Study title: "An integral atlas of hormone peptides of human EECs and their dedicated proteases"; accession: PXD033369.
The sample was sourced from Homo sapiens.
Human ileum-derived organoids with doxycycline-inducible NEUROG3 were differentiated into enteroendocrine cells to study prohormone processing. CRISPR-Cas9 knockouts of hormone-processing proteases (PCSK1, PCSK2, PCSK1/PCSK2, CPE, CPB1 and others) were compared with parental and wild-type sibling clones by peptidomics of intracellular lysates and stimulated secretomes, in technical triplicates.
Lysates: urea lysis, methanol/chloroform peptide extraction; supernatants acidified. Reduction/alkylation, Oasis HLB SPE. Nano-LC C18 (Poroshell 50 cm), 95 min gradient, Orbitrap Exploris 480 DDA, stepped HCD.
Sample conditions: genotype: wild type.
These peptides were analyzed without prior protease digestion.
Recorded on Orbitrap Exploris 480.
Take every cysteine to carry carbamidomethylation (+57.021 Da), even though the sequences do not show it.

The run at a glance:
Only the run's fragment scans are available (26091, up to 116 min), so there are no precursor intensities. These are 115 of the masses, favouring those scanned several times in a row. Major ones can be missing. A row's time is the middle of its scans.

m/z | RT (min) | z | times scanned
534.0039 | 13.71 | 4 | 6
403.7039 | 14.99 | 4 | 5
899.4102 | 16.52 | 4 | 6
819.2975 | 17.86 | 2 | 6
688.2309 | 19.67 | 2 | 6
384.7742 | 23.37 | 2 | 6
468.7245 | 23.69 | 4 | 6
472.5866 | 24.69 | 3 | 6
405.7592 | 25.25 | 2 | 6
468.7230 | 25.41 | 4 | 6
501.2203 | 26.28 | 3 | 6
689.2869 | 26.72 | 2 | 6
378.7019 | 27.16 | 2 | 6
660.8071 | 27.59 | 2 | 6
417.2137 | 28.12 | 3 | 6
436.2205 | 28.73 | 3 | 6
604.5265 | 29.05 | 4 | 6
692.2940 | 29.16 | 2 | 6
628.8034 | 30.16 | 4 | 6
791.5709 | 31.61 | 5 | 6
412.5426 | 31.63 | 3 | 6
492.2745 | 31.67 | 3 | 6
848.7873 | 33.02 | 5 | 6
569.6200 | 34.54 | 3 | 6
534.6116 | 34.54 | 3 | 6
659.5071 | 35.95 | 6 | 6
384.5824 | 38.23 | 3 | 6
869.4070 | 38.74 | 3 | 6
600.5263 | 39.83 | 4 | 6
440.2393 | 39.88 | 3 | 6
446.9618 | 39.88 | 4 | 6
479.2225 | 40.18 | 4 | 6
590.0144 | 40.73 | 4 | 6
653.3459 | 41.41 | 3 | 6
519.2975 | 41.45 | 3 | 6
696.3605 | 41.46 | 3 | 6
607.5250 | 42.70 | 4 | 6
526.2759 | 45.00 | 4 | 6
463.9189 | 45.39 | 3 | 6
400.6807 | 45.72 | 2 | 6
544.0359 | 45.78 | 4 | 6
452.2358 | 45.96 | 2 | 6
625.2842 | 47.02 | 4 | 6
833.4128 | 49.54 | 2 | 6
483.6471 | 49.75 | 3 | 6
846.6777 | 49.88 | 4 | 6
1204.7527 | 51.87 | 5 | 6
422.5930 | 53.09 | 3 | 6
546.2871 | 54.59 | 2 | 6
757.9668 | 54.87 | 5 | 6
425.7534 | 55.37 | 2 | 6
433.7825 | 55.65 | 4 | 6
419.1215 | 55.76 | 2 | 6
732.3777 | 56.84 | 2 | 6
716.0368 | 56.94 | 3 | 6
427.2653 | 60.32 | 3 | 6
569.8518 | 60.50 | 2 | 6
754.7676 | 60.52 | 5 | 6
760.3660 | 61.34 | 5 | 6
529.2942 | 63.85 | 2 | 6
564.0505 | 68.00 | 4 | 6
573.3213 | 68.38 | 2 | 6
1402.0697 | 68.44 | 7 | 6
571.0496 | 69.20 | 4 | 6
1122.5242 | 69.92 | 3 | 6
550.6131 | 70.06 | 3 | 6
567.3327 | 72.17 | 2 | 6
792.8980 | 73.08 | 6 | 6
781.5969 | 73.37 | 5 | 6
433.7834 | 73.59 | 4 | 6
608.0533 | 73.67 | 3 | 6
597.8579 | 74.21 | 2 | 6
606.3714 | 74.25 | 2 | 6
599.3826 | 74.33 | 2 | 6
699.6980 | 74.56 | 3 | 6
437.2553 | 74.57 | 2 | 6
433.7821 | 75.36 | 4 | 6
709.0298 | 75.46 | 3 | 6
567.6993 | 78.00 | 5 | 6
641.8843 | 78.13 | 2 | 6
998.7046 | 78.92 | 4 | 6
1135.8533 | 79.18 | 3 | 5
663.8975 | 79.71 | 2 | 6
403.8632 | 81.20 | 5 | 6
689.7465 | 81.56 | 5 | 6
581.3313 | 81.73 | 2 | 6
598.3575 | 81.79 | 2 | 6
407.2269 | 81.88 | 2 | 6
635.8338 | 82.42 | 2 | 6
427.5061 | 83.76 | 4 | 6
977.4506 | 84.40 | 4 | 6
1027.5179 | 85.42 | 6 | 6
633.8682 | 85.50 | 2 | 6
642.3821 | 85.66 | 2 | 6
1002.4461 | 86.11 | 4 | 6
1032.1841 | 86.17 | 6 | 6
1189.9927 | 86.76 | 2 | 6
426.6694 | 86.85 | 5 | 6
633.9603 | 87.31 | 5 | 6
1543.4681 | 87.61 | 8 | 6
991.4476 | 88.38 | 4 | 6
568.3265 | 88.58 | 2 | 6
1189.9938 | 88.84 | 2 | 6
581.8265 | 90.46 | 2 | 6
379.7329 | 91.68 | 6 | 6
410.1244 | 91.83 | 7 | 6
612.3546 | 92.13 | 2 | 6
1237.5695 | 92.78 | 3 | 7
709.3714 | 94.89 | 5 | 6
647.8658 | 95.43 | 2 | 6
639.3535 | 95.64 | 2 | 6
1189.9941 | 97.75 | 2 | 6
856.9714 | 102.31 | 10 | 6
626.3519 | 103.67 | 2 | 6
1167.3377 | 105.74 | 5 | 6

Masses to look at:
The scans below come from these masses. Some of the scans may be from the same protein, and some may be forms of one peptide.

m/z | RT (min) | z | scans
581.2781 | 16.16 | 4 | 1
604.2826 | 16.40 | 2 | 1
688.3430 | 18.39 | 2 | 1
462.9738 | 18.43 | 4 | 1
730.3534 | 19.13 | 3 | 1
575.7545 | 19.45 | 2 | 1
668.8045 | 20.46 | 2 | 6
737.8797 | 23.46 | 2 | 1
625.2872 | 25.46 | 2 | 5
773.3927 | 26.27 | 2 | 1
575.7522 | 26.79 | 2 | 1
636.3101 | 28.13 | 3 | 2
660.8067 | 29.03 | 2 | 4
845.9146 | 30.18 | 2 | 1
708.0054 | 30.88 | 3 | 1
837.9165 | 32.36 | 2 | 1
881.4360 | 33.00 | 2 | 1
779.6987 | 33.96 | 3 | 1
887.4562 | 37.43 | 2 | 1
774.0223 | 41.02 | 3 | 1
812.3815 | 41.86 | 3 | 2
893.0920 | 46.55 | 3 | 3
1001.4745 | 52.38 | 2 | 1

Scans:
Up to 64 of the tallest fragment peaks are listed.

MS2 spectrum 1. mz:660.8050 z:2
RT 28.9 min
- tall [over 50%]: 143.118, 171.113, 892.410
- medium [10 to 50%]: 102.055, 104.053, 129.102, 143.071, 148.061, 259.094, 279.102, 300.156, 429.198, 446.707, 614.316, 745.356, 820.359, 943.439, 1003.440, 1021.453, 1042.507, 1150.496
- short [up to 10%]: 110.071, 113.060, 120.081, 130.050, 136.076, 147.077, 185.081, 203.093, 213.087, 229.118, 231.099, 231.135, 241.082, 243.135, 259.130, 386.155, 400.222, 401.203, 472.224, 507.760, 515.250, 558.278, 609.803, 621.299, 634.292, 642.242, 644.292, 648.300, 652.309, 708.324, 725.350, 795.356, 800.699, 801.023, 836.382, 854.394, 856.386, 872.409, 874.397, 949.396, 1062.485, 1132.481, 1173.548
Best candidate: AVEEPSSKDVME (high)
From: Chromogranin-A (CHGA, P10645)
Annotation:
- y8, 892.410
- a2, 143.118
- b2, 171.113
- b10, 1042.507
- y1, 148.061
- b3, 300.156
- y8 2+, 446.707
- y2, 279.102
- internal EE, 259.094
- immonium M, 104.053
- internal PSSKDV, 614.316
- y10, 1150.496
- b9, 943.439
- b4, 429.198
- immonium E, 102.055
- y9, 1021.453
- y9-H2O, 1003.440
- y1-H2O, 130.050
- y7, 795.356
- b11, 1173.548
- internal EE-H2O, 241.082
- internal EE-CO, 231.099
- internal PSSK, 400.222
- y8-H2O, 874.397
- y6, 708.324
- internal PSSKD, 515.250
- a4, 401.203
- y10-H2O, 1132.481
- internal VE, 229.118
- b9 2+, 472.224

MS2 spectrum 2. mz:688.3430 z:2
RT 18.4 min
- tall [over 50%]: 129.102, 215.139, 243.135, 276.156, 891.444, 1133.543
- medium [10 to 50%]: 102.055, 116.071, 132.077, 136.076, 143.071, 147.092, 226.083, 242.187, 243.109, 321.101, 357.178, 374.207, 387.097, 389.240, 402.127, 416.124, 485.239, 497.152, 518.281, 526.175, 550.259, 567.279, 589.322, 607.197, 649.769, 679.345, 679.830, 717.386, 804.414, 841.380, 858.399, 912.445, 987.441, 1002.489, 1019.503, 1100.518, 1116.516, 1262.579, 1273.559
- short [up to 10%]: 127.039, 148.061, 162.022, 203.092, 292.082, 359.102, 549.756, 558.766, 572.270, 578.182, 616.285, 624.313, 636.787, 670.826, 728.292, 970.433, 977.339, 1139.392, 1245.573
Best candidate: LENQSSQAELKE (high)
From: Chromogranin-A (CHGA, P10645)
Annotation:
- y8, 891.444
- y10, 1133.543
- y2, 276.156
- a2, 215.139
- b2, 243.135
- y7, 804.414
- y3, 389.240
- y5, 589.322
- y9, 1019.503
- internal NQ, 243.109
- precursor-NH3 2+, 679.830
- y10 2+, 567.279
- b3, 357.178
- y4, 518.281
- internal LK, 242.187
- b4, 485.239
- y10-NH3, 1116.516
- immonium E, 102.055
- b8, 858.399
- b9, 987.441
- y11, 1262.579
- y6, 717.386
- b10, 1100.518
- y9-NH3, 1002.489
- b8-NH3, 841.380
- y11-NH3, 1245.573
- b5, 572.270
- y1, 148.061
- y10-NH3 2+, 558.766

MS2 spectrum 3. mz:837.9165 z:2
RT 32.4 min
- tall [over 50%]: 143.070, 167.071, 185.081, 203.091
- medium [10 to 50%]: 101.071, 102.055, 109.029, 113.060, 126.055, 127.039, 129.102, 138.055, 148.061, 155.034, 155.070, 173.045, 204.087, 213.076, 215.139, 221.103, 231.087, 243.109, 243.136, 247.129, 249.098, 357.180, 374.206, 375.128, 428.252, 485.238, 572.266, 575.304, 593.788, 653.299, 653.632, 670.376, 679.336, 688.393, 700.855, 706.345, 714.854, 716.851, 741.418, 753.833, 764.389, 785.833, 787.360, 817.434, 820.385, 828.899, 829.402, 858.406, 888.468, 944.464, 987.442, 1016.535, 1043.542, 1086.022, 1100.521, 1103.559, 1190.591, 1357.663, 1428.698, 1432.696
Relative to scan 2, the neutral mass is about 299.15 Da heavier. The peaks in common include scan 2's b2, b3, b4, b5, b8, b9, b10 and y1. Shifted by that mass: scan 2's y2 to 575.304 (y5 here), y3 to 688.393 (y6 here), y4 to 817.434 (y7 here), y5 to 888.468 (y8 here), y6 to 1016.535 (y9 here).
Best candidate: LENQSSQAELKEAVE (high)
From: Chromogranin-A (CHGA, P10645)
Annotation:
- y2, 247.129
- b13 2+, 714.854
- y11, 1190.591
- y5, 575.304
- b2, 243.136
- b12 2+, 679.336
- y10, 1103.559
- y1, 148.061
- y6, 688.393
- b13, 1428.698
- a2, 215.139
- b14 2+, 764.389
- y8, 888.468
- y7, 817.434
- internal NQ, 243.109
- b10, 1100.521
- b9, 987.442
- precursor-NH3 2+, 829.402
- b3, 357.180
- b13-NH3 2+, 706.345
- b8, 858.406
- internal KEAV, 428.252
- b4, 485.238
- b5, 572.266
- y9, 1016.535
- y13, 1432.696
- y13 2+, 716.851
- immonium Q, 101.071
- b7, 787.360
- immonium E, 102.055
- y6-H2O, 670.376
- b12, 1357.663

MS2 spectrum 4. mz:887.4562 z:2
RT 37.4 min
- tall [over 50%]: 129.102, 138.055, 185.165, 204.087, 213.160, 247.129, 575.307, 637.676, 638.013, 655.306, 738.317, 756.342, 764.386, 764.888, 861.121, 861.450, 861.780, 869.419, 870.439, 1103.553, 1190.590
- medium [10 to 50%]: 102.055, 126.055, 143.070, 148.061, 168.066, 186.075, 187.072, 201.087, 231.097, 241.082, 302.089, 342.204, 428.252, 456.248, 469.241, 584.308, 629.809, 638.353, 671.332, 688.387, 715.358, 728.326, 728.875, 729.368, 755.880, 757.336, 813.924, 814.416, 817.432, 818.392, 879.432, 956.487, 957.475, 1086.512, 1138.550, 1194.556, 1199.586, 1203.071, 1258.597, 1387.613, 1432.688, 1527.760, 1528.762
Compared with scan 3, the neutral mass is about 99.08 Da heavier. The peaks in common include scan 3's y1, y2, y5, y6, y7, y10, y11 and y13. Moved by the same mass: that scan's b3 to 456.248 (b4 here), b4 to 584.308 (b5 here), b5 to 671.332 (b6 here), b8 to 957.475 (b9 here), b9 to 1086.512 (b10 here).
Best candidate: VLENQSSQAELKEAVE (high)
From: Chromogranin-A (CHGA, P10645)
Annotation:
- b2, 213.160
- a2, 185.165
- y5, 575.307
- b14 2+ isotope, 764.888
- b14 2+, 764.386
- y2, 247.129
- y11, 1190.590
- y10, 1103.553
- b13 2+, 728.875
- y6, 688.387
- y1, 148.061
- immonium E, 102.055
- b11, 1199.586
- b10, 1086.512
- a4, 428.252
- b9, 957.475
- b15 2+, 813.924
- b5, 584.308
- y7, 817.432
- b14-NH3 2+, 755.880
- b14 isotope, 1528.762
- b14, 1527.760
- b6, 671.332
- b3, 342.204
- y13, 1432.688
- b4, 456.248

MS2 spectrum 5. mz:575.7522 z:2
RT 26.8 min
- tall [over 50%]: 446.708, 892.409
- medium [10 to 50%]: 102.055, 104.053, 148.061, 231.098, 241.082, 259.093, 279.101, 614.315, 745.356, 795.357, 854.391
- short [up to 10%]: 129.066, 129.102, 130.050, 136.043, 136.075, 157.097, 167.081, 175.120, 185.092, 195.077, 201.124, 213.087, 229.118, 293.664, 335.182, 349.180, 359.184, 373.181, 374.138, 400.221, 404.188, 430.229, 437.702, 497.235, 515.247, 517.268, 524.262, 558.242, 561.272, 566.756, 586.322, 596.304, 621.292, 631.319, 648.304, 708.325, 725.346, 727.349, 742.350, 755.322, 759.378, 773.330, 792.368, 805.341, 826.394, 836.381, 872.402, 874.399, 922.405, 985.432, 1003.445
Relative to scan 1, this peptide measures about 170.11 Da lighter. Shared peaks include that scan's y1, y2, y6, y7, y8 and y8 2+. Shifted by that mass: that scan's b4 to 259.093 (b2 here), b9 to 773.330 (b7 here), b10 to 872.402 (b8 here), b11 to 1003.445 (b9 here).
Best candidate: EEPSSKDVME (high)
From: Chromogranin-A (CHGA, P10645)
Annotation:
- y8 2+, 446.708
- y8, 892.409
- y1, 148.061
- a2, 231.098
- b2, 259.093
- internal PSSKDV, 614.315
- b8-H2O, 854.391
- immonium M, 104.053
- b2-H2O, 241.082
- y7, 795.357
- y2, 279.101
- a1, 102.055
- y6, 708.325
- y1-H2O, 130.050
- b7-H2O, 755.322
- b8, 872.402
- internal PSSKD, 515.247
- y8-H2O 2+, 437.702
- internal PSSK, 400.221
- internal PS, 185.092
- internal PS-CO, 157.097
- y5, 621.292
- b9-H2O, 985.432
- y8-H2O, 874.399
- b9, 1003.445
- internal PS-H2O, 167.081
- b7, 773.330
- internal SKDV, 430.229

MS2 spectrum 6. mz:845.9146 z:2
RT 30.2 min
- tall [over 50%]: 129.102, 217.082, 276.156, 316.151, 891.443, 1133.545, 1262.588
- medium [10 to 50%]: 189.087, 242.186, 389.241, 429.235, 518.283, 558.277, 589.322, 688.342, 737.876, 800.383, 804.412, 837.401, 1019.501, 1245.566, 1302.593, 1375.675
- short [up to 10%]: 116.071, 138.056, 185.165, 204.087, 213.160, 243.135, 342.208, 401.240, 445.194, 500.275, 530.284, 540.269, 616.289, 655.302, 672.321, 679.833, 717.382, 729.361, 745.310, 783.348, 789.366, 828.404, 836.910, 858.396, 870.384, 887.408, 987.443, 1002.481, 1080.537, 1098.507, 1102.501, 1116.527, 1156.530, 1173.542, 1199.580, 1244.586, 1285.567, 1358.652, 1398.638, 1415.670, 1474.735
Relative to scan 2, the neutral mass is about 315.14 Da heavier. Shared peaks include that scan's y4, y5, y6, y7, y8, y9, y10 and y11. Shifted by that mass: that scan's b2 to 558.277 (b5 here), b3 to 672.321 (b6 here), b4 to 800.383 (b7 here), b5 to 887.408 (b8 here), b8 to 1173.542 (b11 here).
Best candidate: SEVLENQSSQAELKE (high)
From: Chromogranin-A (CHGA, P10645)
Annotation:
- b3, 316.151
- b2, 217.082
- y10, 1133.545
- y11, 1262.588
- y8, 891.443
- y2, 276.156
- y12, 1375.675
- y3, 389.241
- y9, 1019.501
- b4, 429.235
- y7, 804.412
- y5, 589.322
- y4, 518.283
- b5, 558.277
- a2, 189.087
- y12 2+, 688.342
- b7, 800.383
- y13 2+, 737.876
- precursor-NH3 2+, 837.401
- y11-NH3, 1245.566
- b12, 1302.593
- internal LK, 242.186
- y9-NH3, 1002.481
- y11-H2O, 1244.586
- internal VL, 213.160
- y6, 717.382
- y13, 1474.735
- internal LE, 243.135
- y10-NH3, 1116.527
- b6, 672.321
- internal VL-CO, 185.165
- b13, 1415.670
- b5-H2O, 540.269
- precursor-H2O 2+, 836.910
- b7-NH3, 783.348
- b11, 1173.542
- a5, 530.284
- b8, 887.408
- y12-NH3 2+, 679.833
- y4-H2O, 500.275
- y12-NH3, 1358.652
- a4, 401.240
- b8-NH3, 870.384
- b6-NH3, 655.302
- b12-NH3, 1285.567
- y13-NH3 2+, 729.361
- b10, 1102.501
- b13-NH3, 1398.638

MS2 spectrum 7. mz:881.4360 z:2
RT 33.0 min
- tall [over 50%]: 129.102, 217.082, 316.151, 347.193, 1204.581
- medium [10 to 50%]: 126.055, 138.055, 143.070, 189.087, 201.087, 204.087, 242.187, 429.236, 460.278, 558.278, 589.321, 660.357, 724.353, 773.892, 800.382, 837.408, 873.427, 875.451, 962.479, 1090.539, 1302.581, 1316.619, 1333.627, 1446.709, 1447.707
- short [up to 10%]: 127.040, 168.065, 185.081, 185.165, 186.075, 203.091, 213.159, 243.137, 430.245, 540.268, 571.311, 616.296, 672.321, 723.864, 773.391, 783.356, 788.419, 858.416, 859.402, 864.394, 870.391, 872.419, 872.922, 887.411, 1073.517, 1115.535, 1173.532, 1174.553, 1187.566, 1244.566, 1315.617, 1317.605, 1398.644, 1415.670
Relative to scan 6, the neutral mass is about 71.04 Da heavier. The peaks in common include scan 6's b4, b5, b6, b7, b8, b11, b12 and b13. Moved by the same mass: that scan's y2 to 347.193 (y3 here), y3 to 460.278 (y4 here), y4 to 589.321 (y5 here), y5 to 660.357 (y6 here), y6 to 788.419 (y7 here).
Best candidate: SEVLENQSSQAELKEA (high)
From: Chromogranin-A (CHGA, P10645)
Annotation:
- b3, 316.151
- b2, 217.082
- y11, 1204.581
- y3, 347.193
- y12, 1333.627
- y9, 962.479
- y4, 460.278
- y13 isotope, 1447.707
- b4, 429.236
- y13, 1446.709
- y6, 660.357
- y8, 875.451
- a2, 189.087
- precursor-NH3 2+ isotope, 873.427
- y5, 589.321
- b5, 558.278
- y2-H2O, 201.087
- y10, 1090.539
- internal LK, 242.187
- b7, 800.382
- b12, 1302.581
- y14 2+ isotope, 773.892
- precursor-NH3 2+, 872.922
- y13 2+, 723.864
- internal VL, 213.159
- y14 2+, 773.391
- internal VL-CO, 185.165
- b6, 672.321
- y7, 788.419
- y5-H2O, 571.311
- b7-NH3, 783.356
- b8-NH3, 870.391
- b11, 1173.532
- b13, 1415.670
- y8-NH3, 858.416
- y10-NH3, 1073.517
- b8, 887.411
- y11-NH3, 1187.566
- precursor-H2O 2+, 872.419
- b13-NH3, 1398.644
- y12-H2O, 1315.617
- b5-H2O, 540.268

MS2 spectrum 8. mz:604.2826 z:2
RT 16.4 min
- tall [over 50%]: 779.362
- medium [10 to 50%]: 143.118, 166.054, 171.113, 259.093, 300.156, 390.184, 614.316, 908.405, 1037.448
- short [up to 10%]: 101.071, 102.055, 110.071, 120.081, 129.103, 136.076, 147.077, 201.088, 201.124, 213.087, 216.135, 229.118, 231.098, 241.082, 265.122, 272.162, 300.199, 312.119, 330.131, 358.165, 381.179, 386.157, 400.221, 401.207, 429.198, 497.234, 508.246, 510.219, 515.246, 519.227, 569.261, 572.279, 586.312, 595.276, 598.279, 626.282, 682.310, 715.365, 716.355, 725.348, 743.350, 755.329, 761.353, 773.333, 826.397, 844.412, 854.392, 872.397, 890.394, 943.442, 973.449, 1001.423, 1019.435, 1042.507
Against scan 1, the neutral mass is about 113.04 Da lighter. Shared peaks include scan 1's b2, b3, b4, b9 and b10. Shifted by that mass, divided by the ion's charge: that scan's y2 to 166.054 (y1 here), y6 to 595.276 (y5 here), y7 to 682.310 (y6 here), y8 to 779.362 (y7 here), y8 2+ to 390.184 (y7 2+ here).
Best candidate: AVEEPSSKDVM[+15.9949] (high)
From: Chromogranin-A (CHGA, P10645)
Annotation:
- y7, 779.362
- b2, 171.113
- a2, 143.118
- y7 2+, 390.184
- b3, 300.156
- internal EE, 259.093
- y9, 1037.448
- y1, 166.054
- y8, 908.405
- internal PSSKDV, 614.316
- b4, 429.198
- y6, 682.310
- y7-CH4SO, 715.365
- y5, 595.276
- y8-H2O, 890.394
- internal EE-H2O, 241.082
- internal EE-CO, 231.098
- b10, 1042.507
- internal PSSK, 400.221
- immonium E, 102.055
- y9-H2O, 1019.435
- a4, 401.207
- internal PSSKD, 515.246
- y7-H2O, 761.353
- y4, 508.246
- b9, 943.442
- internal VE, 229.118
- y9 2+, 519.227
- y9-H2O 2+, 510.219
- y2, 265.122
- precursor-CH4SO 2+, 572.279
- y7-H2O 2+, 381.179
- y2-CH4SO, 201.124
- y9-CH4SO, 973.449
- a3, 272.162
- internal SK, 216.135
- y8-CH4SO, 844.412

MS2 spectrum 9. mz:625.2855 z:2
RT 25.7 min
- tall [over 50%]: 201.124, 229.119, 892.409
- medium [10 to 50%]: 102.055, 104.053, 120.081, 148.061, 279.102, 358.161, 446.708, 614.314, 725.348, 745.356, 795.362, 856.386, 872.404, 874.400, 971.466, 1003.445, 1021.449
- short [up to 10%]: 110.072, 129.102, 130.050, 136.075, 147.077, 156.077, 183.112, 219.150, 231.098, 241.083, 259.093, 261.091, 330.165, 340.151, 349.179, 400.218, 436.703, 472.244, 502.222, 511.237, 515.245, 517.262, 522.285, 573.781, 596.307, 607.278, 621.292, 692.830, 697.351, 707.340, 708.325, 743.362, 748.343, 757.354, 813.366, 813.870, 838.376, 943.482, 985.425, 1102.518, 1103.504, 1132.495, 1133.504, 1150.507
Compared with scan 1, the neutral mass is about 71.04 Da lighter. Recurring here: scan 1's y1, y2, y6, y7, y8, y8 2+, y9 and y10. Moved by the same mass, divided by the ion's charge: scan 1's b3 to 229.119 (b2 here), b4 to 358.161 (b3 here), b9 to 872.404 (b8 here), b9 2+ to 436.703 (b8 2+ here), b10 to 971.466 (b9 here).
Best candidate: VEEPSSKDVME (high)
From: Chromogranin-A (CHGA, P10645)
Annotation:
- b2, 229.119
- y8, 892.409
- a2, 201.124
- y1, 148.061
- y8 2+, 446.708
- b9, 971.466
- b3, 358.161
- y2, 279.102
- immonium M, 104.053
- internal PSSKDV, 614.314
- y9, 1021.449
- y9-H2O, 1003.445
- immonium E, 102.055
- b8, 872.404
- y7, 795.362
- y8-H2O, 874.400
- internal EE, 259.093
- b10, 1102.518
- internal PSSKD, 515.245
- y6, 708.325
- y1-H2O, 130.050
- y10, 1150.507
- internal PSSK, 400.218
- y5, 621.292
- internal EE-CO, 231.098
- internal EE-H2O, 241.083
- a3, 330.165
- y10-H2O isotope, 1133.504
- b8 2+, 436.703
- y9 2+, 511.237
- y10-H2O, 1132.495
- b3-H2O, 340.151
- y9-H2O 2+, 502.222
- y2-H2O, 261.091

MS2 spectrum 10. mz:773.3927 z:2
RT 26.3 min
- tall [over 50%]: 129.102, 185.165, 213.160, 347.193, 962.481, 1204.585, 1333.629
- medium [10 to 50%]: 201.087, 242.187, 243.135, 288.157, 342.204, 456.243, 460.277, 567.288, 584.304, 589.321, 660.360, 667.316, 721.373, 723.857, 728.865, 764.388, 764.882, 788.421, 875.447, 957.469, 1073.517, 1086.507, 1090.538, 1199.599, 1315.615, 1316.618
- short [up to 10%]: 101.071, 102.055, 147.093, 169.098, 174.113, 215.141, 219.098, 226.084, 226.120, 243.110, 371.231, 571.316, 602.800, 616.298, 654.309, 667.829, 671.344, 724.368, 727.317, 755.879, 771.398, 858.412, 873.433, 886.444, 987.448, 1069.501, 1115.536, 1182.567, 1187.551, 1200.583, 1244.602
Against scan 7, this peptide measures about 216.09 Da lighter. The peaks in common include that scan's y6, y7, y8, y9, y10, y11, y12 and y13 2+. Moved by the same mass: that scan's b6 to 456.243 (b4 here), b7 to 584.304 (b5 here), b12 to 1086.507 (b10 here), b13 to 1199.599 (b11 here).
Best candidate: VLENQSSQAELKEA (high)
From: Chromogranin-A (CHGA, P10645)
Annotation:
- a2, 185.165
- b2, 213.160
- y3, 347.193
- y9, 962.481
- y12, 1333.629
- y11, 1204.585
- y4, 460.277
- y8, 875.447
- y6, 660.360
- precursor-NH3 2+, 764.882
- y10, 1090.538
- b10, 1086.507
- y2-H2O, 201.087
- y5, 589.321
- b3, 342.204
- b11, 1199.599
- b5, 584.304
- b13 2+, 728.865
- y12 2+, 667.316
- y12-H2O isotope, 1316.618
- y12-H2O, 1315.615
- internal LK, 242.187
- y7, 788.421
- precursor-H2O 2+, 764.388
- b4, 456.243
- y13 2+, 723.857
- b9, 957.469
- y10-NH3, 1073.517
- internal LE, 243.135
- y2, 219.098
- y11-NH3, 1187.551
- y11 2+, 602.800
- immonium E, 102.055
- b11-NH3, 1182.567
- b6-NH3, 654.309
- internal NQ, 243.110
- y5-H2O, 571.316
- b6, 671.344
- immonium Q, 101.071
- y7-NH3, 771.398
- internal LE-CO, 215.141
- y8-NH3, 858.412
- internal ELK, 371.231

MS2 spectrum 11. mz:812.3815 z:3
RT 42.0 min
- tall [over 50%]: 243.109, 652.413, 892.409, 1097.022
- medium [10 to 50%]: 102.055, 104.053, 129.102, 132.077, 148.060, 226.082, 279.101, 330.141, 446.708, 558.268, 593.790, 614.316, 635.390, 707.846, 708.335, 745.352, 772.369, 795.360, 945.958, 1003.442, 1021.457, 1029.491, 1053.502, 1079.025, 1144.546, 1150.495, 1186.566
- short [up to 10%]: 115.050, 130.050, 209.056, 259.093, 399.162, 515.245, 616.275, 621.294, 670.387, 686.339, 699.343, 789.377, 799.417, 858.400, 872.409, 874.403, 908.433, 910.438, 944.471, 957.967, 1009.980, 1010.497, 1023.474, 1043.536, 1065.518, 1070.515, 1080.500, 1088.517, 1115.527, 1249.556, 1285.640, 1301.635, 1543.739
Against scan 1, the neutral mass is about 1114.53 Da heavier. Recurring here: that scan's y1, y2, y6, y7, y8, y8 2+, y9 and y10. Moved by the same mass, divided by the ion's charge: scan 1's b2 to 1285.640 (b12 here), b4 to 1543.739 (b14 here), b9 2+ to 1029.491 (b19 2+ here).
Best candidate: NQSSQAELKEAVEEPSSKDVME (high)
From: Chromogranin-A (CHGA, P10645)
Annotation:
- y8, 892.409
- b2, 243.109
- y20 2+, 1097.022
- y1, 148.060
- y8 2+, 446.708
- b20 2+, 1079.025
- y2, 279.101
- b2-NH3, 226.082
- y10, 1150.495
- y9, 1021.457
- immonium M, 104.053
- y19 2+, 1053.502
- internal PSSKDV, 614.316
- b11 2+, 593.790
- b19 2+, 1029.491
- y6, 708.335
- b14 2+, 772.369
- y17 2+, 945.958
- y9-H2O, 1003.442
- b3, 330.141
- y7, 795.360
- b11, 1186.566
- b13 2+, 707.846
- b21 2+, 1144.546
- b10 2+, 558.268
- immonium E, 102.055
- y8-H2O, 874.403
- b12, 1285.640
- y20-NH3 2+, 1088.517
- b14, 1543.739
- b8, 858.400
- b6, 616.275
- y11, 1249.556
- internal EE, 259.093
- b20-NH3 2+, 1070.515
- y1-H2O, 130.050
- y16 2+, 910.438
- b13-NH3 2+, 699.343
- y18 2+, 1009.980
- b4-H2O, 399.162
- y5, 621.294
- internal PSSKD, 515.245
- y14 2+, 789.377
- b10, 1115.527

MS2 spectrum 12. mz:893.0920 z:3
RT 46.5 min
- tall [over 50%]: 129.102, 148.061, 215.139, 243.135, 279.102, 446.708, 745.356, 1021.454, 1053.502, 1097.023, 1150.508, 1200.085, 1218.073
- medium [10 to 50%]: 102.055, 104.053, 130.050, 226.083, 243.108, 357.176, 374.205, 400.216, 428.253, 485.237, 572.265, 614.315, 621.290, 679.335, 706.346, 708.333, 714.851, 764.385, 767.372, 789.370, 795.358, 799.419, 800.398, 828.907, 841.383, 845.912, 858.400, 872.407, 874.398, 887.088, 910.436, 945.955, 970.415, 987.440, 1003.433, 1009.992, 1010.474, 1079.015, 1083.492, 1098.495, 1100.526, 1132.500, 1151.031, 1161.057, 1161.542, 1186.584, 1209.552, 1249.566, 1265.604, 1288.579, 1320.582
Compared with scan 11, this peptide measures about 242.13 Da heavier. Recurring here: that scan's y10, y11, y14 2+, y16 2+, y17 2+, y18 2+, y19 2+ and y20 2+. Shifted by that mass, divided by the ion's charge: that scan's b2 to 485.237 (b4 here), b3 to 572.265 (b5 here), b6 to 858.400 (b8 here), b8 to 1100.526 (b10 here), b10 2+ to 679.335 (b12 2+ here).
Best candidate: LENQSSQAELKEAVEEPSSKDVME (high)
From: Chromogranin-A (CHGA, P10645)
Annotation:
- y1, 148.061
- y2, 279.102
- b2, 243.135
- y10, 1150.508
- y20 2+, 1097.023
- a2, 215.139
- b22 2+, 1200.085
- y22 2+, 1218.073
- y8 2+, 446.708
- y19 2+, 1053.502
- y9, 1021.454
- b13 2+, 714.851
- immonium M, 104.053
- internal NQ, 243.108
- internal PSSKDV, 614.315
- y11, 1249.566
- b4, 485.237
- b3, 357.176
- b23 2+, 1265.604
- b5, 572.265
- y14 2+, 789.370
- y6, 708.333
- y9-H2O, 1003.433
- b10, 1100.526
- b14 2+, 764.385
- b12 2+, 679.335
- y8-H2O, 874.398
- b15 2+, 828.907
- b8, 858.400
- y17 2+, 945.955
- y21 2+, 1161.057
- immonium E, 102.055
- b9, 987.440
- y10-H2O, 1132.500
- y22-NH3 2+, 1209.552
- y18 2+, 1009.992
- internal KEAV, 428.253
- y7, 795.358
- y5, 621.290
- precursor-H2O 3+, 887.088
- y15 2+, 845.912
- y16 2+, 910.436
- b13-NH3 2+, 706.346
- b9-NH3, 970.415
- b10-NH3, 1083.492
- b8-NH3, 841.383
- y1-H2O, 130.050

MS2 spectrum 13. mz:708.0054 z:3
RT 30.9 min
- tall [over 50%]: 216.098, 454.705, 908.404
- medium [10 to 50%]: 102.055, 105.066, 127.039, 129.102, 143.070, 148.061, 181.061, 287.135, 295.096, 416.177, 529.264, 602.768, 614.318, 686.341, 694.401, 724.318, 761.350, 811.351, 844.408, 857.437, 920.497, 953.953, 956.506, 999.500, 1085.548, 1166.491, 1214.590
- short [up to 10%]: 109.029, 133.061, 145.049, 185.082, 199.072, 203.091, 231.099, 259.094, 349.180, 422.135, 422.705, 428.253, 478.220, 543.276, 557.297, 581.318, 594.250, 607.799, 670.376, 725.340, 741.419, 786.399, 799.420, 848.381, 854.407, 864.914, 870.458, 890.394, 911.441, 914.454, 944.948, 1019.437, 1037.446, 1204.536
Best candidate: SQAELKEAVEEPSSKDVM[+15.9949]E (high)
From: Chromogranin-A (CHGA, P10645)
Annotation:
- y8, 908.404
- y8 2+, 454.705
- b2, 216.098
- immonium E, 102.055
- b8, 857.437
- y17 2+, 953.953
- b9, 956.506
- b11, 1214.590
- y1, 148.061
- y7, 811.351
- b10, 1085.548
- y2, 295.096
- b3, 287.135
- y8-CH4SO, 844.408
- y6, 724.318
- internal PSSKDV, 614.318
- b4, 416.177
- y10, 1166.491
- b5, 529.264
- b10 2+, 543.276
- y9, 1037.446
- y8-CH4SO 2+, 422.705
- internal EE, 259.094
- b17 2+, 914.454
- y8-H2O, 890.394
- y9-H2O, 1019.437
- b2-NH3, 199.072
- y2-CH4SO, 231.099
- b7, 786.399
- b16 2+, 864.914
- b11 2+, 607.799
- y17-H2O 2+, 944.948
- internal KEAV, 428.253

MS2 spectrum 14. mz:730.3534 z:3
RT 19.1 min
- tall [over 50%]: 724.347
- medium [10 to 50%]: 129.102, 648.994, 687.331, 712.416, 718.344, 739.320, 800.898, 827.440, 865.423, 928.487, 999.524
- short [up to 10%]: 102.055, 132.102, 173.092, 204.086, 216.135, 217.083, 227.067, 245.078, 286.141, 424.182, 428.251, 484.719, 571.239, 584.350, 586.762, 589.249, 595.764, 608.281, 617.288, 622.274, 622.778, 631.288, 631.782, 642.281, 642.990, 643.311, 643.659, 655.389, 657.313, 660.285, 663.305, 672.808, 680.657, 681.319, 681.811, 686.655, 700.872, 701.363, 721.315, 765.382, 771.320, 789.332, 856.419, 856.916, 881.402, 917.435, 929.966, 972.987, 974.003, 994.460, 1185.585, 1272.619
Best candidate: EDSKEAEKSGEATDGARPQAL (high)
From: Chromogranin-A (CHGA, P10645)
Annotation:
- precursor-H2O 3+, 724.347
- y8, 827.440
- y9, 928.487
- y7, 712.416
- y19 3+, 648.994
- y17 2+, 865.423
- y10, 999.524
- y16 2+, 800.898
- b14 2+, 739.320
- b7, 789.332
- y13, 1272.619
- y4, 428.251
- internal SK, 216.135
- b17 2+, 881.402
- y17-NH3 2+, 856.916
- b5-H2O, 571.239
- b11 2+, 595.764
- b13-H2O 2+, 672.808
- a1, 102.055
- y14 2+, 700.872
- b11-H2O 2+, 586.762
- y12, 1185.585
- b7-H2O, 771.320
- y19 2+, 972.987
- internal AT, 173.092
- y1, 132.102
- b12-NH3 2+, 622.778
- b6, 660.285
- b2, 245.078
- b13 2+, 681.811
- b2-H2O, 227.067
- b12 2+, 631.288
- y6, 655.389
- y5, 584.350
- y15 2+, 765.382
- b12-H2O 2+, 622.274
- b6-H2O, 642.281
- b5, 589.249
- y17-H2O 2+, 856.419
- b8, 917.435
- a2, 217.083

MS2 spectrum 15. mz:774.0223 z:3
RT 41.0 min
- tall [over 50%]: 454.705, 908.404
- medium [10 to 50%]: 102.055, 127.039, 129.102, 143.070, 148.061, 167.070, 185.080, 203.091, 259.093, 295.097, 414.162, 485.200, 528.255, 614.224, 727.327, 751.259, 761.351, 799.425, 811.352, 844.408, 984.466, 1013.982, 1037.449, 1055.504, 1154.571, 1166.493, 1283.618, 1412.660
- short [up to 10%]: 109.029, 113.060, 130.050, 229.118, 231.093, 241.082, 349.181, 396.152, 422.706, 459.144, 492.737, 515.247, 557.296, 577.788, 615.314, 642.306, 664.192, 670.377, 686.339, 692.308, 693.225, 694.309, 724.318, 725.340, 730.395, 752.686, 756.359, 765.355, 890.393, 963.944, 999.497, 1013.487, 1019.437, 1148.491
Relative to scan 13, the neutral mass is about 198.05 Da heavier. Shared peaks include scan 13's y1, y2, y6, y7, y8, y8 2+, y9 and y10. Shifted by that mass: scan 13's b5 to 727.327 (b7 here), b7 to 984.466 (b9 here), b8 to 1055.504 (b10 here), b9 to 1154.571 (b11 here), b10 to 1283.618 (b12 here).
Best candidate: [-17.0265]-QSSQAELKEAVEEPSSKDVM[+15.9949]E (high)
From: Chromogranin-A (CHGA, P10645)
Annotation:
- y8, 908.404
- y8 2+, 454.705
- b10, 1055.504
- immonium E, 102.055
- b11, 1154.571
- b9, 984.466
- b5, 485.200
- y1, 148.061
- internal EE, 259.093
- b4, 414.162
- y2, 295.097
- b7, 727.327
- y7, 811.352
- y9, 1037.449
- b13, 1412.660
- b10 2+, 528.255
- b12, 1283.618
- y8-CH4SO, 844.408
- y10, 1166.493
- b19 2+ isotope, 1013.982
- b18 2+, 963.944
- b9 2+, 492.737
- internal VE, 229.118
- y8-CH4SO 2+, 422.706
- b19 2+, 1013.487
- y8-H2O, 890.393
- y6, 724.318
- y9-H2O, 1019.437
- b11 2+, 577.788
- internal EE-H2O, 241.082
- precursor-CH4SO 3+, 752.686
- b4-H2O, 396.152
- y1-H2O, 130.050
- b12 2+, 642.306
- internal PSSKD, 515.247

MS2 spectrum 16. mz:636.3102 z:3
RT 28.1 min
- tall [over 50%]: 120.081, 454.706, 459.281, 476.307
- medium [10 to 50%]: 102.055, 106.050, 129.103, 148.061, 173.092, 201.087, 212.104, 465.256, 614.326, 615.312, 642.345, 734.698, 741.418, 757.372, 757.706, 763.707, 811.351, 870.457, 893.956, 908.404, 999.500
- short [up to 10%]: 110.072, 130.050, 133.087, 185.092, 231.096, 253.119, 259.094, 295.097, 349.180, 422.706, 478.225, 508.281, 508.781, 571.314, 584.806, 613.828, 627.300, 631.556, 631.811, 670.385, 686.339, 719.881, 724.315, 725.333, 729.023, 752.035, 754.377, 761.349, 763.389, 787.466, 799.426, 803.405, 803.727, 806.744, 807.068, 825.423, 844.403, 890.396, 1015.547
Compared with scan 13, the neutral mass is about 215.09 Da lighter. Recurring here: scan 13's y1, y2, y6, y7, y8 and y8 2+. Shifted by that mass: scan 13's b4 to 201.087 (b2 here), b7 to 571.314 (b5 here), b8 to 642.345 (b6 here), b9 to 741.418 (b7 here), b10 to 870.457 (b8 here).
Best candidate: AELKEAVEEPSSKDVM[+15.9949]E (fairly high)
From: Chromogranin-A (CHGA, P10645)
Annotation:
- y8 2+, 454.706
- y8, 908.404
- immonium E, 102.055
- b7, 741.418
- b8, 870.457
- b9, 999.500
- b2, 201.087
- y7, 811.351
- y1, 148.061
- b6, 642.345
- b14 2+, 757.372
- a2, 173.092
- y6, 724.315
- y8-CH4SO 2+, 422.706
- y2, 295.097
- y8-CH4SO, 844.403
- y1-H2O, 130.050
- b5, 571.314
- y8-H2O, 890.396
- y2-CH4SO, 231.096
- b12-NH3 2+, 627.300

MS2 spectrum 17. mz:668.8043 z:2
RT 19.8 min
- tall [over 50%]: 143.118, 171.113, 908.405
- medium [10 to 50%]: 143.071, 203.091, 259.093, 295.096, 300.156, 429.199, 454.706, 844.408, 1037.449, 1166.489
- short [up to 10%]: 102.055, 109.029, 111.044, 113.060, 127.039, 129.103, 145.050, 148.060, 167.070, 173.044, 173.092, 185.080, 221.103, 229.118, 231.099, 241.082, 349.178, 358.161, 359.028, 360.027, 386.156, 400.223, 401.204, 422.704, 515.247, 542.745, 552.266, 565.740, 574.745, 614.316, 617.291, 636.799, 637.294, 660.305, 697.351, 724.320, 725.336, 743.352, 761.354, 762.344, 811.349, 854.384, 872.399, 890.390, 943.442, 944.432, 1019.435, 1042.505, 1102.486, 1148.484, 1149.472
Compared with scan 1, this peptide measures about 16.00 Da heavier. The peaks in common include that scan's b2, b3, b4, b9, b10 and y1. Moved by the same mass, divided by the ion's charge: scan 1's y2 to 295.096, y6 to 724.320, y7 to 811.349, y8 to 908.405, y8 2+ to 454.706.
Best candidate: AVEEPSSKDVM[+15.9949]E (high)
From: Chromogranin-A (CHGA, P10645)
Annotation:
- y8, 908.405
- b2, 171.113
- a2, 143.118
- y8 2+, 454.706
- b3, 300.156
- internal EE, 259.093
- b4, 429.199
- y9, 1037.449
- y10, 1166.489
- y2, 295.096
- y8-CH4SO, 844.408
- internal PSSKDV, 614.316
- y2-CH4SO, 231.099
- b10, 1042.505
- internal EE-H2O, 241.082
- y7, 811.349
- y9-H2O, 1019.435
- y5, 637.294
- y8-H2O, 890.390
- immonium E, 102.055
- y1, 148.060
- precursor-CH4SO 2+, 636.799
- y6, 724.320
- a4, 401.204
- y10-H2O, 1148.484
- b9, 943.442
- internal PSSKD, 515.247
- internal VE, 229.118
- internal PSSK, 400.223
- y10-H2O 2+, 574.745
- internal VEE, 358.161
- y10-CH4SO, 1102.486
- y8-CH4SO 2+, 422.704
- y10-NH3, 1149.472

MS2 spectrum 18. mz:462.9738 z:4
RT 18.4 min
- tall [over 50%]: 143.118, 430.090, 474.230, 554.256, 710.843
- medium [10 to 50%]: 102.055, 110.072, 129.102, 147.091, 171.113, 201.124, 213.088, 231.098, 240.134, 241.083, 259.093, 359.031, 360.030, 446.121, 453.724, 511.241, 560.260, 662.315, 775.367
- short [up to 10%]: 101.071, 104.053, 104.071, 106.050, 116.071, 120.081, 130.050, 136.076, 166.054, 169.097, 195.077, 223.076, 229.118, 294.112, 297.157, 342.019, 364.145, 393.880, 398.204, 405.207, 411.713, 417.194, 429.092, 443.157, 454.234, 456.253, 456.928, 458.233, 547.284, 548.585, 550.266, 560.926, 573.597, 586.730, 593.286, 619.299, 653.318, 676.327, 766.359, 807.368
Against scan 1, the neutral mass is about 528.27 Da heavier. The peaks in common include scan 1's b2. Shifted by that mass, divided by the ion's charge: scan 1's y1 to 676.327 (y5 here), y2 to 807.368 (y6 here), y8 2+ to 710.843 (y12 2+ here).
Best candidate: AVEEPSSKDVMEKRED (high)
From: Chromogranin-A (CHGA, P10645)
Annotation:
- a2, 143.118
- y12 2+, 710.843
- y12 3+, 474.230
- b2, 171.113
- internal EE-CO, 231.098
- immonium E, 102.055
- y8 2+, 511.241
- y7 2+, 453.724
- y11 2+, 662.315
- internal EE-H2O, 241.083
- internal EE, 259.093
- y14 3+, 560.260
- y13 2+, 775.367
- internal VE-CO, 201.124
- internal VE, 229.118
- y15 3+, 593.286
- y4, 547.284
- y13-H2O 2+, 766.359
- y5, 676.327
- y6, 807.368
- immonium M, 104.053
- y11-H2O 2+, 653.318

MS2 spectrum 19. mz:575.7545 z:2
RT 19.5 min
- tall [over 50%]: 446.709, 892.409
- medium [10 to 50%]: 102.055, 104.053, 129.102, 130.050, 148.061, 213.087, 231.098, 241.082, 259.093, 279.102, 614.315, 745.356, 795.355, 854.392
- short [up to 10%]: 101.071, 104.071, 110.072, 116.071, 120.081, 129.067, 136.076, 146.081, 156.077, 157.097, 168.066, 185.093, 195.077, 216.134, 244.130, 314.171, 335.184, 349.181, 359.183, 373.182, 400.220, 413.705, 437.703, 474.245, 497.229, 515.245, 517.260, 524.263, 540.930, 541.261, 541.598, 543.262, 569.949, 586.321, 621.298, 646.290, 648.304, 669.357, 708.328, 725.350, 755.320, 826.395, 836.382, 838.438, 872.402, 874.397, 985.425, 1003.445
Same precursor as scan 5, but 7 min earlier. Recurring here: that scan's b9, y1, y2, y5, y6, y7, y8 and y8 2+.
Best candidate: EEPSSKDVME (fairly high)
From: Chromogranin-A (CHGA, P10645)
Annotation:
- y8 2+, 446.709
- y8, 892.409
- y1, 148.061
- a2, 231.098
- b2, 259.093
- internal PSSKDV, 614.315
- b2-H2O, 241.082
- b8-H2O, 854.392
- a1, 102.055
- immonium M, 104.053
- y7, 795.355
- y2, 279.102
- y1-H2O, 130.050
- y6, 708.328
- y8-H2O 2+, 437.703
- b7-H2O, 755.320
- internal PSSKD, 515.245
- internal PSSK, 400.220
- internal PS, 185.093
- b8, 872.402
- y8-H2O, 874.397
- internal PS-CO, 157.097
- b9-H2O, 985.425
- internal SK, 216.134
- b9, 1003.445
- internal KD, 244.130
- y5, 621.298

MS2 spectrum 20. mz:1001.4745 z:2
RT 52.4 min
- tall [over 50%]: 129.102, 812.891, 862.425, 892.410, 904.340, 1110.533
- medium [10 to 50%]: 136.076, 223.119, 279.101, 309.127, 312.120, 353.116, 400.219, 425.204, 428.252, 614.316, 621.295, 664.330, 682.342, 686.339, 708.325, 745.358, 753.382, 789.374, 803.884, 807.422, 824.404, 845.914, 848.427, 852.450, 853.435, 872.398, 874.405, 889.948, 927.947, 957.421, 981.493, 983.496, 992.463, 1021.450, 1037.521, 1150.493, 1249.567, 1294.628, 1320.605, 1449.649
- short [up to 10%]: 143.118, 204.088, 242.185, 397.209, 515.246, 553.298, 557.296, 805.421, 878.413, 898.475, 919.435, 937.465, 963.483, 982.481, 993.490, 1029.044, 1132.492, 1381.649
Compared with scan 11, this peptide measures about 433.19 Da lighter. Recurring here: that scan's y2, y5, y6, y8, y9, y10, y11 and y14 2+. Moved by the same mass: scan 11's b8 to 425.204 (b4 here), b10 to 682.342 (b6 here), b11 to 753.382 (b7 here), b12 to 852.450 (b8 here), b14 to 1110.533 (b10 here).
Best candidate: [-17.0265]-QAELKEAVEEPSSKDVME (high)
From: Chromogranin-A (CHGA, P10645)
Annotation:
- y8, 892.410
- b15 2+, 812.891
- b16 2+, 862.425
- b10, 1110.533
- b6, 682.342
- y10, 1150.493
- b8, 852.450
- b7, 753.382
- precursor-H2O 2+, 992.463
- y12, 1320.605
- b17 2+, 927.947
- y9, 1021.450
- b9, 981.493
- y13, 1449.649
- internal PSSKDV, 614.316
- y11, 1249.567
- y2, 279.101
- b6-H2O, 664.330
- y14 2+, 789.374
- b4, 425.204
- internal KEAV, 428.252
- y8-H2O, 874.405
- y15 2+, 845.914
- y5, 621.295
- b3, 312.120
- internal PSSK, 400.219
- b15-H2O 2+, 803.884
- y6, 708.325
- b12, 1294.628
- b5, 553.298
- internal LK, 242.185
- b13, 1381.649
- a4, 397.209
- internal PSSKD, 515.246
- b17-NH3 2+, 919.435
- b9-H2O, 963.483
- y10-H2O, 1132.492

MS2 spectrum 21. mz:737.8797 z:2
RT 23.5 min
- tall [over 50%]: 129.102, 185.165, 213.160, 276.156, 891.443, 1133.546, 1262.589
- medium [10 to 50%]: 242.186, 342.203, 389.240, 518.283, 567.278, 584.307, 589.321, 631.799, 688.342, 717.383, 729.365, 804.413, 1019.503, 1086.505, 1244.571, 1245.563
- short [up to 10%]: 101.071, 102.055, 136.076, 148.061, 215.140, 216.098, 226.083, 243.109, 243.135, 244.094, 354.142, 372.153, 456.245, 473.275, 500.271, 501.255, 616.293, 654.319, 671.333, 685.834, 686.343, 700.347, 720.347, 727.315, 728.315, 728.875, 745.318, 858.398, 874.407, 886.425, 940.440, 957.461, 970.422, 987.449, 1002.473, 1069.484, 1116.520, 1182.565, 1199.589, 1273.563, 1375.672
Relative to scan 10, this peptide measures about 71.03 Da lighter. Recurring here: that scan's b2, b3, b4, b5, b6, b9, b10 and b11. Moved by the same mass: that scan's y5 to 518.283 (y4 here), y6 to 589.321 (y5 here), y7 to 717.383 (y6 here), y8 to 804.413 (y7 here), y9 to 891.443 (y8 here).
Best candidate: VLENQSSQAELKE (high)
From: Chromogranin-A (CHGA, P10645)
Annotation:
- a2, 185.165
- y11, 1262.589
- b2, 213.160
- y8, 891.443
- y10, 1133.546
- y2, 276.156
- y7, 804.413
- y3, 389.240
- y9, 1019.503
- y5, 589.321
- precursor-NH3 2+, 729.365
- y4, 518.283
- b3, 342.203
- y11-NH3, 1245.563
- y12 2+, 688.342
- b10, 1086.505
- y11 2+, 631.799
- b5, 584.307
- internal LK, 242.186
- y10 2+, 567.278
- y6, 717.383
- y11-H2O, 1244.571
- b11, 1199.589
- y9-NH3, 1002.473
- b4, 456.245
- immonium E, 102.055
- internal LE, 243.135
- y10-NH3, 1116.520
- internal EN-H2O, 226.083
- y12, 1375.672
- precursor-H2O 2+, 728.875
- internal NQ, 243.109
- b9, 957.461
- internal EN, 244.094
- b6, 671.333
- b9-NH3, 940.440
- b10-NH3, 1069.484
- b11-NH3, 1182.565
- y4-H2O, 500.271
- y1, 148.061
- internal ENQ, 372.153
- internal ENQ-H2O, 354.142
- y6-NH3, 700.347
- internal LE-CO, 215.140
- immonium Q, 101.071
- y4-NH3, 501.255
- internal QS, 216.098
- b8, 886.425

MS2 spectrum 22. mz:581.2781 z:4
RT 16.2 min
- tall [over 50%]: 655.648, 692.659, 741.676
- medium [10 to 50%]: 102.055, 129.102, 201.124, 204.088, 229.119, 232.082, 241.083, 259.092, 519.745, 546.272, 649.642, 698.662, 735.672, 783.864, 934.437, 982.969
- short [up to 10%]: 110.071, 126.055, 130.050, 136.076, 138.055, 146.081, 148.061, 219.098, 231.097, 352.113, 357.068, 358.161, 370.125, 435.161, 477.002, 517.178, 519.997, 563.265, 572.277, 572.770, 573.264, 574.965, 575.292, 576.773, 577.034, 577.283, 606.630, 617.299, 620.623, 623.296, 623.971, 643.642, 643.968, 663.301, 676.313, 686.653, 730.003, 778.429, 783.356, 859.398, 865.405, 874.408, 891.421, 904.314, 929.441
Relative to scan 9, the neutral mass is about 1072.53 Da heavier. Recurring here: scan 9's b2, b3 and y1. Shifted by that mass, divided by the ion's charge: that scan's y8 2+ to 982.969 (y17 2+ here).
Best candidate: VEEPSSKDVMEKREDSKEAE (high)
From: Chromogranin-A (CHGA, P10645)
Annotation:
- y17 3+, 655.648
- y19 3+, 741.676
- b2, 229.119
- a2, 201.124
- y18 3+, 698.662
- immonium E, 102.055
- internal EE, 259.092
- internal EE-H2O, 241.083
- y17 2+, 982.969
- y9 2+, 546.272
- y13 2+ isotope, 783.864
- y16 2+, 934.437
- y16 3+, 623.296
- y1, 148.061
- b3, 358.161
- precursor-H2O 4+, 576.773
- y5, 563.265
- y13 2+, 783.356
- internal EE-CO, 231.097
- y1-H2O, 130.050
- y11 2+, 676.313
- y2, 219.098

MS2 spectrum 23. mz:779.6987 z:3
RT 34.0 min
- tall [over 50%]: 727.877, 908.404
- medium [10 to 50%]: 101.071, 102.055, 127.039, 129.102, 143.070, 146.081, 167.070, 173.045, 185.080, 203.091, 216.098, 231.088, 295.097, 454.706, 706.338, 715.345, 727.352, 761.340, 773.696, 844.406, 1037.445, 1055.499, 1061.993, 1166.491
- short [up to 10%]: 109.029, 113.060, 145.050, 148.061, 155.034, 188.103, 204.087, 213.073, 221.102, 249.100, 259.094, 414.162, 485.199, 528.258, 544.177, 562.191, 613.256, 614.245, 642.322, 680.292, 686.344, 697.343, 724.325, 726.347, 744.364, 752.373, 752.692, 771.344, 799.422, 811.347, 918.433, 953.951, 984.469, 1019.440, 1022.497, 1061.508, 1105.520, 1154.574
Relative to scan 15, the neutral mass is about 17.03 Da heavier. The peaks in common include scan 15's y1, y2, y6, y7, y8, y8 2+, y9 and y10.
Best candidate: QSSQAELKEAVEEPSSKDVM[+15.9949]E (high)
From: Chromogranin-A (CHGA, P10645)
Annotation:
- y8, 908.404
- y8 2+, 454.706
- precursor-H2O 3+, 773.696
- immonium E, 102.055
- y10, 1166.491
- b10-NH3, 1055.499
- y2, 295.097
- y9, 1037.445
- b2, 216.098
- a1, 101.071
- b13-H2O 2+, 706.338
- b13 2+, 715.345
- y8-CH4SO, 844.406
- b5-NH3, 485.199
- b7-H2O, 726.347
- y7, 811.347
- y17 2+, 953.951
- y1, 148.061
- y19 2+, 1061.508
- b10-NH3 2+, 528.258
- b9-NH3, 984.469
- b6-NH3, 614.245
- y9-H2O, 1019.440
- b4-NH3, 414.162
- a2, 188.103
- y6, 724.325
- b6-H2O, 613.256
- y16 2+, 918.433
- b11-NH3, 1154.574
- internal EE, 259.094

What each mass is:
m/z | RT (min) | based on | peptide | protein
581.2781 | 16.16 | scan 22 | VEEPSSKDVMEKREDSKEAE | CHGA
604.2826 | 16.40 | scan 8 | AVEEPSSKDVM[+15.9949] | CHGA
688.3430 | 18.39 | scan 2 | LENQSSQAELKE | CHGA
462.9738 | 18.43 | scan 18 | AVEEPSSKDVMEKRED | CHGA
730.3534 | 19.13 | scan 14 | EDSKEAEKSGEATDGARPQAL | CHGA
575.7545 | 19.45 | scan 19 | EEPSSKDVME | CHGA
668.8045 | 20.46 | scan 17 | AVEEPSSKDVM[+15.9949]E | CHGA
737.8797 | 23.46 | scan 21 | VLENQSSQAELKE | CHGA
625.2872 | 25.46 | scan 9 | VEEPSSKDVME | CHGA
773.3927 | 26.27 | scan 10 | VLENQSSQAELKEA | CHGA
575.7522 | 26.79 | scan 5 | EEPSSKDVME | CHGA
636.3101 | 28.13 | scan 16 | AELKEAVEEPSSKDVM[+15.9949]E | CHGA
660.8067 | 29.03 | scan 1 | AVEEPSSKDVME | CHGA
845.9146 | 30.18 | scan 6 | SEVLENQSSQAELKE | CHGA
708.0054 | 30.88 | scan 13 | SQAELKEAVEEPSSKDVM[+15.9949]E | CHGA
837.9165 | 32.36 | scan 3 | LENQSSQAELKEAVE | CHGA
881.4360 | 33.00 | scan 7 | SEVLENQSSQAELKEA | CHGA
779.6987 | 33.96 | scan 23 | QSSQAELKEAVEEPSSKDVM[+15.9949]E | CHGA
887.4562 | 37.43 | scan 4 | VLENQSSQAELKEAVE | CHGA
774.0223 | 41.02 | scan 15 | [-17.0265]-QSSQAELKEAVEEPSSKDVM[+15.9949]E | CHGA
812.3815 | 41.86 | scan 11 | NQSSQAELKEAVEEPSSKDVME | CHGA
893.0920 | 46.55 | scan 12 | LENQSSQAELKEAVEEPSSKDVME | CHGA
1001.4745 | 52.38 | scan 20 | [-17.0265]-QAELKEAVEEPSSKDVME | CHGA

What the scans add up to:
- Scans 1, 2, 3, 4, 5, 6, 7, 8, 9, 10, 11, 12, 13, 14, 15, 16, 17, 18, 19, 20, 21, 22 and 23: 20 peptides of Chromogranin-A (CHGA, P10645). These scans cover residues 105-154 of its 457 residues.